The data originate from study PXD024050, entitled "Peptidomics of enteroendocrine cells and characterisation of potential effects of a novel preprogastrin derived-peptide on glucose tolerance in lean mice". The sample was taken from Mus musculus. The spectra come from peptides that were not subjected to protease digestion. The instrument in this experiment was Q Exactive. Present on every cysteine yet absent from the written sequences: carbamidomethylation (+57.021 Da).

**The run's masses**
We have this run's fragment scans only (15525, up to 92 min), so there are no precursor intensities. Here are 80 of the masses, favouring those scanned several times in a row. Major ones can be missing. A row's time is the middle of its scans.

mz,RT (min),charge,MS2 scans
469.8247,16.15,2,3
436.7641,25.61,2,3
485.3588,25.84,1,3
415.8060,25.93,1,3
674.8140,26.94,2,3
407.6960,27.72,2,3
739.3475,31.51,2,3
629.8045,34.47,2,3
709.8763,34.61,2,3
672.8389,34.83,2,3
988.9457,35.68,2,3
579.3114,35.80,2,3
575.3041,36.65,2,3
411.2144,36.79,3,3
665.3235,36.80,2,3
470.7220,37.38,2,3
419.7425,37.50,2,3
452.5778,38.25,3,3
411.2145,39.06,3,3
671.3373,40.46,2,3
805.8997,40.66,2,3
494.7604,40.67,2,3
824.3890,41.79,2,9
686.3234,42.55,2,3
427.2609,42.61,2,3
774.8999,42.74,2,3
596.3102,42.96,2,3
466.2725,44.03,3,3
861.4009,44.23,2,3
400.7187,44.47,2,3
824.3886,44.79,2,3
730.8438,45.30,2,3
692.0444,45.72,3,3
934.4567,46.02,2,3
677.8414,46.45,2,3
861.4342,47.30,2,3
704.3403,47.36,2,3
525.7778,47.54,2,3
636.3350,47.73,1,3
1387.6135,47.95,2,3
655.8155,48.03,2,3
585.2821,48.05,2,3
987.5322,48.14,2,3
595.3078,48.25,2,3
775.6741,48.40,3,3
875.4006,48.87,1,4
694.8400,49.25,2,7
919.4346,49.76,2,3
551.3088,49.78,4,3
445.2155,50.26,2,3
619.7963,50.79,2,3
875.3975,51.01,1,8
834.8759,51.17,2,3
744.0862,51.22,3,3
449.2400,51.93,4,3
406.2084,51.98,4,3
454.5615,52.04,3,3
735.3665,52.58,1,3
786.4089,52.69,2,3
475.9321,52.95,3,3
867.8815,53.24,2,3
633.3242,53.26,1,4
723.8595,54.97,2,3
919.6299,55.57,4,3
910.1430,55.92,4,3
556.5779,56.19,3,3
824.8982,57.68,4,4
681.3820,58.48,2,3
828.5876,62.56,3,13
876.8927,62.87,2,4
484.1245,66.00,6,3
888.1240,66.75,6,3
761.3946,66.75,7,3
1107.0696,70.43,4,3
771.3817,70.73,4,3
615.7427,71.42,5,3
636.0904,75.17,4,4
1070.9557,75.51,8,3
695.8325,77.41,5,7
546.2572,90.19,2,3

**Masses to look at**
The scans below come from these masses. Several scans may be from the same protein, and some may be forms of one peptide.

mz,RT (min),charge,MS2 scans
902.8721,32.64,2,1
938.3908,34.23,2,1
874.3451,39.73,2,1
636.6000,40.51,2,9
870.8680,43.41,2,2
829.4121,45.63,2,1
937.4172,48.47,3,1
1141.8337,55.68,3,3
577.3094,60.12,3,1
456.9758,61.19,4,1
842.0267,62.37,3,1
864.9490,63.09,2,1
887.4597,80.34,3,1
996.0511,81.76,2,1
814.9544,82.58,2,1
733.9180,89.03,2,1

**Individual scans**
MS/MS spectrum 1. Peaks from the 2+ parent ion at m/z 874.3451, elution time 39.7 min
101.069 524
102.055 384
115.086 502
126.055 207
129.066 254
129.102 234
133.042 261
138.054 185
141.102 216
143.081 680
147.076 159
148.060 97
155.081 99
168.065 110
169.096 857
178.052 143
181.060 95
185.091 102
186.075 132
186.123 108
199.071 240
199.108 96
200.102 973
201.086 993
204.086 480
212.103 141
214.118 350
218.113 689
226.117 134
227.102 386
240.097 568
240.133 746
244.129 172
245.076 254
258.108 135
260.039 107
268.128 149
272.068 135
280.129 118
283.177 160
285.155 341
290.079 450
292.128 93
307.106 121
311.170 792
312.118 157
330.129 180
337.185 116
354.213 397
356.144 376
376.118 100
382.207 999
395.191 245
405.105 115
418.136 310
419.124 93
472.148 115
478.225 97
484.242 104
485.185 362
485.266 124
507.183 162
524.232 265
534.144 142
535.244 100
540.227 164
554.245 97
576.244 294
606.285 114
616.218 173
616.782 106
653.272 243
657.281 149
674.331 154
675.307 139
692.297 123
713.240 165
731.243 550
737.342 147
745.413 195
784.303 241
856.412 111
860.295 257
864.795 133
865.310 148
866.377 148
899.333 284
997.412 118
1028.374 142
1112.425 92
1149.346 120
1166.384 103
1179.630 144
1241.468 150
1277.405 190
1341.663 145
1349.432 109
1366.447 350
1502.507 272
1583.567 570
Best hit: AAAPAPEEEMDECEQA
Certainty: firm
Ions assigned: b_5 (382.207), y_2-NH3 (201.086), y_2-H2O (200.102), b_4 (311.170), internal-AAP (240.133), y_2 (218.113), b_2 (143.081), imm. Q (101.069), a_2 (115.086), a_5 (354.213), imm. E (102.055), internal-PEE (356.144), internal-PEEE (485.185), b_3 (214.118), internal-CEQ (418.136), internal-PAPEE (524.232), imm. C(cam) (133.042), internal-PAPE (395.191), internal-PAPEEE (653.272), y_3-NH3 (330.129), y_4 (507.183), a_4 (283.177), b_9 (866.377), b_8 (737.342), internal-DECE (534.144), internal-APAP (337.185), internal-DEC (405.105), y_11-NH3 (1349.432), a_3 (186.123), internal-EMD (376.118), internal-ECE (419.124)

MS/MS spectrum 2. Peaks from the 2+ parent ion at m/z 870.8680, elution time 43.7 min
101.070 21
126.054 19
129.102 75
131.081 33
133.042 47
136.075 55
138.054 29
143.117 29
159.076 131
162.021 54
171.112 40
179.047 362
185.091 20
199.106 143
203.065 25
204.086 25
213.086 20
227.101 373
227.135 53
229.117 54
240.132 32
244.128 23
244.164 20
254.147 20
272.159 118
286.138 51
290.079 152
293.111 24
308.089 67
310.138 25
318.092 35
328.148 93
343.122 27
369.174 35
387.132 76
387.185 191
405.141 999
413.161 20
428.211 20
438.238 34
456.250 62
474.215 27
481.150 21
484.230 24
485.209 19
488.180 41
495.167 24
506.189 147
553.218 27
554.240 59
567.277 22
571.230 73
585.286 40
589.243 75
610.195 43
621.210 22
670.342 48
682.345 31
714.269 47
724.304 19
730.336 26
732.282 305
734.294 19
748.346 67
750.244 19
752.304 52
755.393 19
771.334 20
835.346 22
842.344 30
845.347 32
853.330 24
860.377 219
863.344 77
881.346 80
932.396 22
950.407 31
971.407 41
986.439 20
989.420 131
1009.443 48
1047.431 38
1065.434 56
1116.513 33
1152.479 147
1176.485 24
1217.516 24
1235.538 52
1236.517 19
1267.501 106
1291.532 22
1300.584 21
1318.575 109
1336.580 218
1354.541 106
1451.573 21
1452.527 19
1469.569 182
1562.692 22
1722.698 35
Best hit: TGIDSDYEKPETPEC
Certainty: firm
Ions assigned: y_3 (405.141), internal-PE (227.101), y_1 (179.047), y_6 (732.282), y_7 (860.377), b_12 (1336.580), b_4 (387.185), y_12 (1469.569), y_2-H2O (290.079), y_4 (506.189), y_9 (1152.479), internal-TP (199.106), b_2 (159.076), y_8 (989.420), b_3 (272.159), b_12-H2O (1318.575), y_11 (1354.541), y_10 (1267.501), internal-PET (328.148), b_8 (881.346), b_8-H2O (863.344), y_3-H2O (387.132), b_6 (589.243), b_6-H2O (571.230), y_2 (308.089), internal-PETPE (554.240), imm. Y (136.075), internal-ID (229.117), b_11 (1235.538), b_7 (752.304), internal-GID (286.138), b_9 (1009.443), y_6-H2O (714.269), imm. C(cam) (133.042), y_4-H2O (488.180), y_8-H2O (971.407), internal-GI (171.112), b_4-H2O (369.174), internal-DSD (318.092), a_2 (131.081), internal-GI-CO (143.117), b_5 (474.215), internal-PET-H2O (310.138), internal-DS (203.065), b_11-H2O (1217.516), internal-YE (293.111), internal-SDYE (495.167), internal-DSDY (481.150), a_3 (244.164), b_3-H2O (254.147), y_12-NH3 (1452.527), b_7-H2O (734.294)

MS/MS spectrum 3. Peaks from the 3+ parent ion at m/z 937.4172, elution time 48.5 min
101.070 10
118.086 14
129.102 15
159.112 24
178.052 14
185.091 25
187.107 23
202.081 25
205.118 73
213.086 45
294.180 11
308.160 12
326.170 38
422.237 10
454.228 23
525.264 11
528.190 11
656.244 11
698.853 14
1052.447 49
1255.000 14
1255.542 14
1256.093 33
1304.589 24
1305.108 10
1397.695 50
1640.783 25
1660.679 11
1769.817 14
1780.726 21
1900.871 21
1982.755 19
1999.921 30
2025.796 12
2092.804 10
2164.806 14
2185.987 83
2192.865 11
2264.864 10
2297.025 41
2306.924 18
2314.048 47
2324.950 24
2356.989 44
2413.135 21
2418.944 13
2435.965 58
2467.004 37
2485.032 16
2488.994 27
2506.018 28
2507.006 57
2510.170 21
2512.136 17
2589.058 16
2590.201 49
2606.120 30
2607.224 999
Best hit: unidentified

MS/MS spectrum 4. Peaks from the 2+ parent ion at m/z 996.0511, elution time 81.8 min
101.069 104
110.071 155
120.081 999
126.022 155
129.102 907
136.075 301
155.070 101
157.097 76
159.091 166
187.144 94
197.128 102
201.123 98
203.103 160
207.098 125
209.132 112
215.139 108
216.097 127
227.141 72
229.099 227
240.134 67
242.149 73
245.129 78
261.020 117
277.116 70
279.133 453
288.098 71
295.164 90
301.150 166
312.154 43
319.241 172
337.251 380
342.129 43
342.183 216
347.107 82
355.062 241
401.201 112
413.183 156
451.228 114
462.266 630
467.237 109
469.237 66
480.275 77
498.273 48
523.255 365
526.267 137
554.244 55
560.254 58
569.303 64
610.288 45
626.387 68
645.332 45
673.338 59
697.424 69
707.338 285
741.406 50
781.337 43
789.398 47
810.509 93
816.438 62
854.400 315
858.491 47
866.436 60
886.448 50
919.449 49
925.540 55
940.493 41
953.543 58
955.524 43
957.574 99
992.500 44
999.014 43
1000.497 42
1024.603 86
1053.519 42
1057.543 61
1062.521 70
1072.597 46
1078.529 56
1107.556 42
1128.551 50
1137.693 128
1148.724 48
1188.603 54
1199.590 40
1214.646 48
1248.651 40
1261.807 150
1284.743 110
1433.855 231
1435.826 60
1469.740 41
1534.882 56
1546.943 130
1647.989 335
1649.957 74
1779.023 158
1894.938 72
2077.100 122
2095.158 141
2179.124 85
Best hit: VLDPKSTIVAIFPSPMLY
Certainty: good
Ions assigned: imm. F (120.081), y_4 (523.255), y_7 (854.400), imm. Y (136.075), y_6 (707.338), internal-PML (342.183), internal-PSPM (413.183), internal-PSPML (526.267), b_11 (1137.693), b_12 (1284.743), y_2 (295.164), b_10 (1024.603), internal-PKSTIV (626.387), b_9 (953.543), b_7 (741.406), y_5 (610.288)

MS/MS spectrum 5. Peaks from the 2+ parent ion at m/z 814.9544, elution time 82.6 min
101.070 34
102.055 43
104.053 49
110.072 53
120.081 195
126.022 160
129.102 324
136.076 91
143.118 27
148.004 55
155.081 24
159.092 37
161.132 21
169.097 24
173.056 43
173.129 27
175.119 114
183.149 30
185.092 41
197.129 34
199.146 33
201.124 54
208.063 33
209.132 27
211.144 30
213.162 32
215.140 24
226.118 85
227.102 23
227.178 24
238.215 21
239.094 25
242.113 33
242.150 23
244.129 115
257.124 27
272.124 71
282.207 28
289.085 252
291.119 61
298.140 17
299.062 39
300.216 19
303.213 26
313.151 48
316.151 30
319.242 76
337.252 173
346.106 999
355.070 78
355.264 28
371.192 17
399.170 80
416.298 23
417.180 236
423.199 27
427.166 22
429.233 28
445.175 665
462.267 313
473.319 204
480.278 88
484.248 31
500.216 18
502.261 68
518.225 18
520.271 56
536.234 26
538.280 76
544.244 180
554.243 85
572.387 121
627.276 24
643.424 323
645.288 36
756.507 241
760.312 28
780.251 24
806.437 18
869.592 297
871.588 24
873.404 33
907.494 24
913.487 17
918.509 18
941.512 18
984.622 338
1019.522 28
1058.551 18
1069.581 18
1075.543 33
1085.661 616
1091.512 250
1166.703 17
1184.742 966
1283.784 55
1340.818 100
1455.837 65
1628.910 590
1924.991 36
Best hit: EM[+15.9949]APVTIDLVKRQL
Certainty: fair
Could also be: EM[+15.9949]PAVTIDLVKRQL, speculative; EM[+15.9949]APVTDILVKRQL, speculative
Ions assigned for the first candidate: y_10 (1184.742), b_4 (445.175), y_9 (1085.661), p (1628.910), y_8 (984.622), y_5 (643.424), y_6 (756.507), a_4 (417.180), b_5 (544.244), imm. M (104.053), a_1 (102.055), b_6 (645.288), imm. Q (101.070), b_8 (873.404), internal-VTID (429.233), b_6-H2O (627.276), y_2-H2O (242.150), b_4-H2O (427.166), p-NH3^2 (806.437)

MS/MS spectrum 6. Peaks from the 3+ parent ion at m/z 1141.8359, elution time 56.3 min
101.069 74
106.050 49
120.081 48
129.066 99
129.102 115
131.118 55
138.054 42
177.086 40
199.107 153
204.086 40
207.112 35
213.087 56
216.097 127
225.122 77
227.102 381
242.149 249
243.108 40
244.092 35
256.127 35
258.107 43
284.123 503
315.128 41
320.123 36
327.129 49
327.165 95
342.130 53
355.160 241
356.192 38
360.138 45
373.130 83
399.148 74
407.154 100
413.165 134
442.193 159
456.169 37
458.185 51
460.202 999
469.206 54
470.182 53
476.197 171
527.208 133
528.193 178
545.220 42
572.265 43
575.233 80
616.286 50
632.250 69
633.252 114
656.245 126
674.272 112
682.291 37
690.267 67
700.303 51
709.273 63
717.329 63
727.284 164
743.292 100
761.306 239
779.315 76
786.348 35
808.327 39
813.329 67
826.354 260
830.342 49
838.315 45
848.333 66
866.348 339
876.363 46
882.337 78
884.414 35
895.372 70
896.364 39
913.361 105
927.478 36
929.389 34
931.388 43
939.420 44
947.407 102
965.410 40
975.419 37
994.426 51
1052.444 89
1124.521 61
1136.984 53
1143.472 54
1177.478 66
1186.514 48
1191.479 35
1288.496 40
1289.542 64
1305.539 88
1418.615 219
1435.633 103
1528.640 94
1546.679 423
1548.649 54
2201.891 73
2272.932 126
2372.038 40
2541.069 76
Best hit: unidentified

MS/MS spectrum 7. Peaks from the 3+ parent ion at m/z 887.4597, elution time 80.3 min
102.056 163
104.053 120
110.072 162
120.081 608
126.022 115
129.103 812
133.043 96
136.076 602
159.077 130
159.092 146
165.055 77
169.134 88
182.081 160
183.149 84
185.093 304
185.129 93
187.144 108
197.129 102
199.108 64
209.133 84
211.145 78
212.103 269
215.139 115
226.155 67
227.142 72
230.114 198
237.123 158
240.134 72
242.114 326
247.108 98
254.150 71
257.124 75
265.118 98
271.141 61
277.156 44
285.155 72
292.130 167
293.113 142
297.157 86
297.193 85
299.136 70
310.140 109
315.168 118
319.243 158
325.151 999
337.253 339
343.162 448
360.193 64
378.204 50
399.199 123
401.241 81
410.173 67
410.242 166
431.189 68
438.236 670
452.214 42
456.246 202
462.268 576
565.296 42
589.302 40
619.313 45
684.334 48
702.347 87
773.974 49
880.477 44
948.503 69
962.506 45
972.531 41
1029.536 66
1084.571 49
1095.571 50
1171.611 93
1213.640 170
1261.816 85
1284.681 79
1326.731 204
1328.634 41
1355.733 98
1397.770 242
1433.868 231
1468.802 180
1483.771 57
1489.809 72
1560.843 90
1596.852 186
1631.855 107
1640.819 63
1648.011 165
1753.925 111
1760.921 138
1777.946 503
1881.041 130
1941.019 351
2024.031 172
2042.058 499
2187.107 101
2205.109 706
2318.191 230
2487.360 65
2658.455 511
Best hit: [+42.0106]-AAGTLYTYPENWRAFKALIAAQY
Certainty: firm
Ions assigned: b_4-H2O (325.151), y_18 (2205.109), b_5-H2O (438.236), imm. F (120.081), imm. Y (136.076), y_15 (1777.946), y_17 (2042.058), b_4 (343.162), y_16 (1941.019), b_3 (242.114), b_2 (185.093), internal-AGT-H2O (212.103), y_19 (2318.191), b_5 (456.246), internal-AGT (230.114), y_17-H2O (2024.031), y_2-H2O (292.130), imm. E (102.056), y_1 (182.081), internal-YT-CO (237.123), imm. W (159.092), y_2-NH3 (293.113), y_15-NH3 (1760.921), internal-GT (159.077), a_4 (315.168), internal-TL (215.139), y_2 (310.140), internal-TL-CO (187.144), internal-TL-H2O (197.129), y_18-H2O (2187.107), internal-YT (265.118), internal-YT-H2O (247.108), internal-AL (185.129), b_7-H2O (702.347), internal-TLY-H2O (360.193), internal-AAQ (271.141), internal-TLY (378.204), b_6 (619.313), y_16-NH3^2 (962.506), internal-LY (277.156), y_15-H2O^2 (880.477), y_5 (565.296), y_4 (452.214)

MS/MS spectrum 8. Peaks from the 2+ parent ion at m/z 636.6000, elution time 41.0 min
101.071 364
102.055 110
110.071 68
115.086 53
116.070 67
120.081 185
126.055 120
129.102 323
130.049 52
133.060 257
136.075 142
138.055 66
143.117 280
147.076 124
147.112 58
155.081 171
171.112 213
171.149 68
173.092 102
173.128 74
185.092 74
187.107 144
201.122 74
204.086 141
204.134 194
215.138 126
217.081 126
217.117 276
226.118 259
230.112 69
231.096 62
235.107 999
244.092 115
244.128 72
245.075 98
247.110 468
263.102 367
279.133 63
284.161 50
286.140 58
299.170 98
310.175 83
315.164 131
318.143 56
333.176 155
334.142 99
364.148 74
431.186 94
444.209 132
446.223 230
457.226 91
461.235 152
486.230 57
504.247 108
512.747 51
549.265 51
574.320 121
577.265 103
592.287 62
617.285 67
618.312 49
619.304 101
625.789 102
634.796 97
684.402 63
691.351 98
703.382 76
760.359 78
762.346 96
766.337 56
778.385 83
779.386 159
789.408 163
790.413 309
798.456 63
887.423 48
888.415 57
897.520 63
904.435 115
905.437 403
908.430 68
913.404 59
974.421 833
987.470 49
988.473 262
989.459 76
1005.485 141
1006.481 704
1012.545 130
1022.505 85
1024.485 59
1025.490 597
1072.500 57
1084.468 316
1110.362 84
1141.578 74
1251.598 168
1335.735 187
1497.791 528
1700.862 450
Best hit: unknown

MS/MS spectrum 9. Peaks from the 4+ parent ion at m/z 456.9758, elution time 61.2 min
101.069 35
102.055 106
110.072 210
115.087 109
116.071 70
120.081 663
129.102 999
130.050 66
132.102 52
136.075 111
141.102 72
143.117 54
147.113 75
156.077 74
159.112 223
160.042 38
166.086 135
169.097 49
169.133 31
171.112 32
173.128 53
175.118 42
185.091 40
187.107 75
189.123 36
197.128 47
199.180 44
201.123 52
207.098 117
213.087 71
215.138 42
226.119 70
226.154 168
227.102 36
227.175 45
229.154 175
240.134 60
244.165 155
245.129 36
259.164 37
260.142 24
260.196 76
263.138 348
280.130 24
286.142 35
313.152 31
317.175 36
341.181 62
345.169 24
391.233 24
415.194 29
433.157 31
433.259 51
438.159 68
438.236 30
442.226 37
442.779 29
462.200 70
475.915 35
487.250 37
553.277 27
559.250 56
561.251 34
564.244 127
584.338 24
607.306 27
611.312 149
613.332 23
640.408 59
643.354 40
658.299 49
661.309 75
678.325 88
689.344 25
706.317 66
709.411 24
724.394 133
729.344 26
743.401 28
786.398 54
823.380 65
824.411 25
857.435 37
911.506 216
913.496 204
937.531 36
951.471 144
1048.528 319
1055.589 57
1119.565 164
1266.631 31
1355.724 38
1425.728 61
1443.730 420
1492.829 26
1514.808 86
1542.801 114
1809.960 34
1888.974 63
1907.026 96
Best hit: MKSDPFAPKTDSEKPF
Certainty: firm
Ions assigned: imm. F (120.081), y_2 (263.138), y_9 (1048.528), y_10 (1119.565), y_8 (951.471), y_1 (166.086), imm. E (102.055), a_6 (678.325), b_4 (462.200), b_6 (706.317), y_7 (823.380), b_5 (559.250), internal-PKTDSE (658.299), internal-PKTD (442.226), y_2-H2O (245.129), internal-TDSE (433.157), y_11 (1266.631), y_5 (607.306), y_3 (391.233), b_5^2 (280.130), b_2 (260.142)

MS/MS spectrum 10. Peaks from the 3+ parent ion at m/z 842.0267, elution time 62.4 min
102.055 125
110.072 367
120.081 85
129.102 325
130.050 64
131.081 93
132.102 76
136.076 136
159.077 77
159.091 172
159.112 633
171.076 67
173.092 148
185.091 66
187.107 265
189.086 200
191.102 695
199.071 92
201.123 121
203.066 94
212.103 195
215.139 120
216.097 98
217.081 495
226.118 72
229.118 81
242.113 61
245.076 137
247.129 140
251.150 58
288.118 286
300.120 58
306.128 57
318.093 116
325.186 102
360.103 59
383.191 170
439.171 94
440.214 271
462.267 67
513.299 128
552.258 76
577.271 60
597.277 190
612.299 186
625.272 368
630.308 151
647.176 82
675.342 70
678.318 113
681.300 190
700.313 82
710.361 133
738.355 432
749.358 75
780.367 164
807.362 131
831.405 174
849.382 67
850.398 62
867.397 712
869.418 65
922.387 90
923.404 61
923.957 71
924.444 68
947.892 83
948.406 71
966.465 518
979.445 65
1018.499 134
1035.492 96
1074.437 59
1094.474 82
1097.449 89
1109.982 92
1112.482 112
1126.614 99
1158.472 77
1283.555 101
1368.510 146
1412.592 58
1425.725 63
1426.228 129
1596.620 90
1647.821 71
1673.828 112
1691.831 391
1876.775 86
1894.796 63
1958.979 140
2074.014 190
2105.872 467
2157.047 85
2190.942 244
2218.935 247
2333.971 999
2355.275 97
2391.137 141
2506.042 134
Best hit: SVWDHIEVSDDEDETHPNIDTA
Certainty: firm
Ions assigned: b_20 (2333.971), b_7 (867.397), y_2 (191.102), a_2 (159.112), b_8 (966.465), internal-DT (217.081), b_18 (2105.872), b_6 (738.355), b_5 (625.272), imm. H (110.072), y_3-H2O (288.118), internal-PNID (440.214), b_2 (187.107), b_19 (2218.935), a_19 (2190.942), internal-DT-CO (189.086), internal-PN (212.103), a_5 (597.277), y_6-H2O (612.299), imm. W (159.091), y_6 (630.308), y_2-H2O (173.092), internal-DE (245.076), a_6 (710.361), imm. E (102.055), internal-EV-CO (201.123), internal-SDD (318.093), y_10 (1112.482), internal-PNI (325.186), b_11 (1283.555), b_9-H2O (1035.492), internal-SD (203.066), internal-WDH (439.171), b_19^2 (1109.982), internal-DT-H2O (199.071), b_16^2 (947.892), y_10-H2O (1094.474), internal-EV (229.118), internal-WDHI (552.258), y_7-H2O (749.358), b_7-H2O (849.382), y_9-H2O (979.445), y_8-H2O (850.398), internal-DDE (360.103), internal-HI (251.150), b_12 (1412.592), y_3 (306.128)

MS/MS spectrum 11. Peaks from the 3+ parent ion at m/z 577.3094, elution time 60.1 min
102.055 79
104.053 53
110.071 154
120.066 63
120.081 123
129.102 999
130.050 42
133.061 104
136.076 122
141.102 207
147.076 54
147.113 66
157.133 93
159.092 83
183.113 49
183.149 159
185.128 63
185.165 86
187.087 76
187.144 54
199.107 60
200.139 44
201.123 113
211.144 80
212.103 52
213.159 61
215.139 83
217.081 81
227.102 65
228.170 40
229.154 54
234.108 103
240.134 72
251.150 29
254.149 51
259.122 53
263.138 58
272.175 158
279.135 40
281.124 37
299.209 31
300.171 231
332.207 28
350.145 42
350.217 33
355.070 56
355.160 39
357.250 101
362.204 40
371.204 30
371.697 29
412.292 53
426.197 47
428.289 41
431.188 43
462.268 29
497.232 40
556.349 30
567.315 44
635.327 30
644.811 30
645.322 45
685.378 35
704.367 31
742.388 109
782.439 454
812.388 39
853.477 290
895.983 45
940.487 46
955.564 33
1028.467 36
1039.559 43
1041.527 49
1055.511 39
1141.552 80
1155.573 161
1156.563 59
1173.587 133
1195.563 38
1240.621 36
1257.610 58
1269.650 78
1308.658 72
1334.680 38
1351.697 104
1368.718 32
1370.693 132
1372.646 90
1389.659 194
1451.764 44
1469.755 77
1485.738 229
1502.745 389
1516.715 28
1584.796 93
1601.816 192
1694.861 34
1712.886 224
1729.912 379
Best hit: KVLTDYYRSLEKTN
Certainty: firm
Ions assigned: y_12 (1502.745), p (1729.912), y_12-NH3 (1485.738), y_11 (1389.659), y_13 (1601.816), y_9-H2O (1155.573), y_9 (1173.587), imm. Y (136.076), y_1 (133.061), b_11-NH3 (1351.697), y_2 (234.108), y_13-NH3 (1584.796), y_11-NH3 (1372.646), y_2-NH3 (217.081), b_2-NH3 (211.144), imm. E (102.055), y_9-NH3 (1156.563), b_8 (1039.559), b_2 (228.170), y_3 (362.204), b_11 (1368.718), y_10^2 (644.811)

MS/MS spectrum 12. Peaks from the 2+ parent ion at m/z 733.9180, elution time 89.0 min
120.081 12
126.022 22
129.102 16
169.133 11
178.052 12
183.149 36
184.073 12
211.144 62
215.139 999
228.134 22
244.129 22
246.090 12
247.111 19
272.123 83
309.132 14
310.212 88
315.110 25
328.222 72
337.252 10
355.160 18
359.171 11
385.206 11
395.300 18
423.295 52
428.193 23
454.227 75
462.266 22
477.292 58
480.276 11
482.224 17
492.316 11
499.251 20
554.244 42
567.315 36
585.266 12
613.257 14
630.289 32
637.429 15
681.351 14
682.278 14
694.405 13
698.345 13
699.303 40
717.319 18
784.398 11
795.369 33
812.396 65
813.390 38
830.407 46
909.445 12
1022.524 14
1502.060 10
Best hit: DGVINMSIPIVLPV
Certainty: firm
Ions assigned: y_2 (215.139), y_3-H2O (310.212), b_3 (272.123), y_3 (328.222), b_8-H2O (812.396), internal-IP (211.144), internal-IPIV (423.295), b_8 (830.407), b_7-H2O (699.303), internal-IP-CO (183.149), b_6 (630.289), internal-IN (228.134), a_3 (244.129), b_5 (499.251), b_7 (717.319), b_5-NH3 (482.224), y_6 (637.429), b_10-H2O (1022.524), b_6-NH3 (613.257), b_9-H2O (909.445), internal-NM (246.090), b_4 (385.206), internal-INM (359.171)

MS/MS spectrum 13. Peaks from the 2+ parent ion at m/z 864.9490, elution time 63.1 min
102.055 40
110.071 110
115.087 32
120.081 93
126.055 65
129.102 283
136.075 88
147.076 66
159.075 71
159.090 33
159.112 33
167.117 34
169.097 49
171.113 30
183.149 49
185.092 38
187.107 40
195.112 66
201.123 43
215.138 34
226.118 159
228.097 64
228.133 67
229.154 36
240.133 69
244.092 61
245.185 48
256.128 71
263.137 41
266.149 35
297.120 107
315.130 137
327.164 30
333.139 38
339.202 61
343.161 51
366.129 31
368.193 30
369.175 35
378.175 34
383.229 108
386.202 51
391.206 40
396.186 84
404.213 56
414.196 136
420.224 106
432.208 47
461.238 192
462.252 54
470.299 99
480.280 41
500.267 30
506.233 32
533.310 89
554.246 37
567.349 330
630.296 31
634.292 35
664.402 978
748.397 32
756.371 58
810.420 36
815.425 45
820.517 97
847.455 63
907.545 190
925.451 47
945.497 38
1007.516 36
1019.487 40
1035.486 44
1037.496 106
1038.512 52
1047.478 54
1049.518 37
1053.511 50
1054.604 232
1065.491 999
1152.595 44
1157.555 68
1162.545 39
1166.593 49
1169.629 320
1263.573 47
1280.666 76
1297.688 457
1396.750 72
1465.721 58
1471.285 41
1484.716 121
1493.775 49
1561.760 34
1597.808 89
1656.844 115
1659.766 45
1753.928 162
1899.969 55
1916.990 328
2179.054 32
Best hit: ASSSVQDFSRPPPQLL
Certainty: firm
Ions assigned: b_10 (1065.491), y_6 (664.402), y_11 (1297.688), y_5 (567.349), y_10 (1169.629), y_9 (1054.604), y_8 (907.545), internal-PQ (226.118), b_4-H2O (315.130), b_5-H2O (414.196), b_14 (1484.716), internal-PPPQ (420.224), a_10 (1037.496), y_4 (470.299), imm. F (120.081), b_15 (1597.808), internal-PPPQL (533.310), y_11-NH3 (1280.666), y_12 (1396.750), b_2 (159.075), internal-VQ (228.133), internal-PP (195.112), b_3-H2O (228.097), internal-PQL (339.202), internal-QD (244.092), a_5 (404.213), b_10-H2O (1047.478), internal-VQD (343.161), internal-SV-H2O (169.097), y_2 (245.185), b_5 (432.208), y_10-NH3 (1152.595), internal-SV (187.107), internal-FSR (391.206), b_11 (1162.545), b_4 (333.139), internal-PP-CO (167.117), internal-SV-CO (159.112), internal-DFSR (506.233), b_12^2 (630.296)

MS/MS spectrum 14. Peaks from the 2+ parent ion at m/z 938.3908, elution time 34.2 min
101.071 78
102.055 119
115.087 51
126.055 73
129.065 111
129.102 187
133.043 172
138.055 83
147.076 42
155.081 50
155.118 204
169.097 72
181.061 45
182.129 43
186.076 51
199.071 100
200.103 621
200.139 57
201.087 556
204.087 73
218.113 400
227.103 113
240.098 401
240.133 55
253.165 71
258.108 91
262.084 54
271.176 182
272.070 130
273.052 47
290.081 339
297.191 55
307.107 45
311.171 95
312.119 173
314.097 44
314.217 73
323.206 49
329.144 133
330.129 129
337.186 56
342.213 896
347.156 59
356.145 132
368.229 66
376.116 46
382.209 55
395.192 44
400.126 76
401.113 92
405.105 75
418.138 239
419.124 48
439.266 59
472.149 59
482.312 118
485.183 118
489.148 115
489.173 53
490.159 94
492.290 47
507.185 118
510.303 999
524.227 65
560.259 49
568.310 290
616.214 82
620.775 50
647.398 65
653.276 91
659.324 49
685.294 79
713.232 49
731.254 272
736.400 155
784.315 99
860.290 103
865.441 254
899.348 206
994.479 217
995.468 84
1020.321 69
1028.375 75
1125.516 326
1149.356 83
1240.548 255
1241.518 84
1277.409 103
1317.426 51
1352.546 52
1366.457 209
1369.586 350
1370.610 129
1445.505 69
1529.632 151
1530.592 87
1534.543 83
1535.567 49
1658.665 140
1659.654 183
Compared with scan 1, the neutral mass is about 128.09 Da heavier. Shared peaks include scan 1's y_2 and y_4. Moved by the same mass: that scan's b_2 to 271.176 (b_3 here), b_3 to 342.213 (b_4 here), b_4 to 439.266 (b_5 here), b_5 to 510.303 (b_6 here), b_8 to 865.441 (b_9 here).
Best hit: KAAAPAPEEEMDECEQA
Certainty: firm
Ions assigned: b_6 (510.303), b_4 (342.213), y_2-H2O (200.103), y_2-NH3 (201.087), internal-EQ-H2O (240.098), y_2 (218.113), b_13 (1369.586), internal-EC (290.081), b_11 (1125.516), internal-PEEEMD (731.254), b_12 (1240.548), b_9 (865.441), internal-CEQ (418.138), b_10 (994.479), y_11 (1366.457), b_3 (271.176), imm. C(cam) (133.043), b_8 (736.400), b_14 (1529.632), b_15 (1658.665), y_3-H2O (329.144), internal-PEE (356.145), internal-EC-H2O (272.070), y_3-NH3 (330.129), imm. E (102.055), y_4 (507.185), internal-PE (227.103), internal-AAAP (311.171), y_4-NH3 (490.159), internal-ECE-H2O (401.113), internal-PAPEEE (653.276), internal-EQ (258.108), y_13 (1534.543), b_13^2 (685.294), imm. Q (101.071), internal-CEQ-H2O (400.126), internal-DEC (405.105), a_4 (314.217), internal-AP (169.097), b_3-H2O (253.165), y_3 (347.156), b_5 (439.266), b_2 (200.139), internal-APAP (337.186), internal-AAP (240.133), internal-EC-CO (262.084), y_4-H2O (489.173), b_13-NH3 (1352.546), b_12^2 (620.775), internal-ECE (419.124), b_6-H2O (492.290), internal-EMD (376.116), internal-PAPE (395.192), b_2-H2O (182.129)

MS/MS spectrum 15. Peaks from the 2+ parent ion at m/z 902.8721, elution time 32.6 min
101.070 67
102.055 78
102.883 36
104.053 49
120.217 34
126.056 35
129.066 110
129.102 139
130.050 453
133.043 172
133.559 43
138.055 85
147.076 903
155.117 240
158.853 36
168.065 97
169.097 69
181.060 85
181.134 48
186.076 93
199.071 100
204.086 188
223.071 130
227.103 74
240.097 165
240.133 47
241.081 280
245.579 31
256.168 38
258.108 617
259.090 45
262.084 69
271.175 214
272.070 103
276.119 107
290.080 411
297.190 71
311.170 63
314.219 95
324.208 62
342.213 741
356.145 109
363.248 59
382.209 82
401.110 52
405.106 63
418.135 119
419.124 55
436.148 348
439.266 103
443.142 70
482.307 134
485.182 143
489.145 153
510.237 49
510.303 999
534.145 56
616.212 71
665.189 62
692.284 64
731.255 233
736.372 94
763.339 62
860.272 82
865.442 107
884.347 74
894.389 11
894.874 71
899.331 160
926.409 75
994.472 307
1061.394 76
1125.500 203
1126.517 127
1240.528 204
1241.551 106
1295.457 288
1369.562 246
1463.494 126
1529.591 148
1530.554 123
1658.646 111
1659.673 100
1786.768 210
Relative to scan 14, this peptide measures about 71.04 Da lighter. The peaks in common include scan 14's b_3, b_4, b_5, b_6, b_9, b_10 and b_15. Moved by the same mass: scan 14's y_2 to 147.076 (y_1 here), y_3 to 276.119 (y_2 here), y_4 to 436.148 (y_3 here).
Best hit: KAAAPAPEEEMDECEQ
Certainty: firm
Ions assigned: b_6 (510.303), y_1 (147.076), b_4 (342.213), y_2-H2O (258.108), y_1-NH3 (130.050), internal-EC (290.080), y_3 (436.148), b_10 (994.472), internal-PEEEMD (731.255), b_3 (271.175), imm. C(cam) (133.043), a_6 (482.307), y_3-H2O (418.135), b_15 (1658.646), y_1-H2O (129.066), internal-PEE (356.145), b_9 (865.442), y_2 (276.119), internal-EC-H2O (272.070), b_5 (439.266), a_4 (314.219), imm. E (102.055), internal-PE (227.103), internal-EC-CO (262.084), internal-AP (169.097), imm. Q (101.070), internal-DEC (405.106), internal-AAAP (311.170), b_4-H2O (324.208), y_3-NH3 (419.124), imm. M (104.053), internal-AAP (240.133), y_2-NH3 (259.090)

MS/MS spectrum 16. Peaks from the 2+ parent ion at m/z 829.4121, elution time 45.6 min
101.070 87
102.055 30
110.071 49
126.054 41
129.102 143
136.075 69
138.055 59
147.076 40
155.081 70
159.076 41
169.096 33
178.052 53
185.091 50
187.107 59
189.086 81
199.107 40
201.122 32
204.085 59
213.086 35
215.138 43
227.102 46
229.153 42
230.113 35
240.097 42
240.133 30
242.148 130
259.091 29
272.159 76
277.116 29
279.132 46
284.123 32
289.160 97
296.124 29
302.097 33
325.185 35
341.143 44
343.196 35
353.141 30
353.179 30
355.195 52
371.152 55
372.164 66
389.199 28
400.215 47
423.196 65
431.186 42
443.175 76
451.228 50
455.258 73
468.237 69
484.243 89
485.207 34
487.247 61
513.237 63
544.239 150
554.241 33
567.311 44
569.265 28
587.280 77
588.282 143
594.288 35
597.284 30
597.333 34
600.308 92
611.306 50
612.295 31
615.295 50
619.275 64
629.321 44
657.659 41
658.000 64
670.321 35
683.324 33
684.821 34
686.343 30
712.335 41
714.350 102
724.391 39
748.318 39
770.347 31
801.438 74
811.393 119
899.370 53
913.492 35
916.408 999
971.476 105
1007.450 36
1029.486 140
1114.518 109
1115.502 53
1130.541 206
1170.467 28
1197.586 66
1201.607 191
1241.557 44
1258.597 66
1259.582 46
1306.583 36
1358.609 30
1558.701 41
Best hit: SALQQTLPAENTDNR
Certainty: firm
Ions assigned: y_8 (916.408), y_10 (1130.541), y_9 (1029.486), y_2 (289.160), imm. Q (101.070), b_3 (272.159), y_11 (1258.597), y_5 (619.275), b_6-H2O (611.306), b_4 (400.215), y_11-NH3 (1241.557), b_6 (629.321), b_2 (159.076), y_6 (748.318), b_7-H2O (724.391), internal-QTL-H2O (325.185), internal-QTL (343.196), y_12-H2O^2 (684.821), b_6-NH3 (612.295), imm. E (102.055)

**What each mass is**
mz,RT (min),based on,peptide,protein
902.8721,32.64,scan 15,KAAAPAPEEEMDECEQ,Eef1g
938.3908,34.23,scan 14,KAAAPAPEEEMDECEQA,Eef1g
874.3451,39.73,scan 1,AAAPAPEEEMDECEQA,Eef1g
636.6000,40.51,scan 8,no label,-
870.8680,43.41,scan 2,TGIDSDYEKPETPEC,Papss2
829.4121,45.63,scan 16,SALQQTLPAENTDNR,Eif4g1
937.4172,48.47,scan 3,no label,-
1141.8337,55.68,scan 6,no label,-
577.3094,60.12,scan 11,KVLTDYYRSLEKTN,Papss2
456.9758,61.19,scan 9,MKSDPFAPKTDSEKPF,Thrap3
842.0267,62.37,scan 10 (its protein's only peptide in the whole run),SVWDHIEVSDDEDETHPNIDTA,Cdc37 (rests on one peptide)
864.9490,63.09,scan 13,ASSSVQDFSRPPPQLL,Lmo7
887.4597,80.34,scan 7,[+42.0106]-AAGTLYTYPENWRAFKALIAAQY,Eef1g
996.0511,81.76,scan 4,VLDPKSTIVAIFPSPMLY,Papss2
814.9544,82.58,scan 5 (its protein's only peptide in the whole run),EM[+15.9949]APVTIDLVKRQL (uncertain),"Paxbp1, if the peptide is right (rests on one peptide)"
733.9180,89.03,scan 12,DGVINMSIPIVLPV,Papss2

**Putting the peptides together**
- Scans 1, 7, 14 and 15: 4 peptides of Elongation factor 1-gamma (Eef1g, Q9D8N0). These scans cover residues 2-24 and 253-269 of its 437 residues.
- Scans 2, 4, 11 and 12: 4 peptides of Bifunctional 3'-phosphoadenosine 5'-phosphosulfate synthase 2 (Papss2, O88428). These scans cover residues 177-191, 295-308, 476-493 and 608-621 of its 621 residues.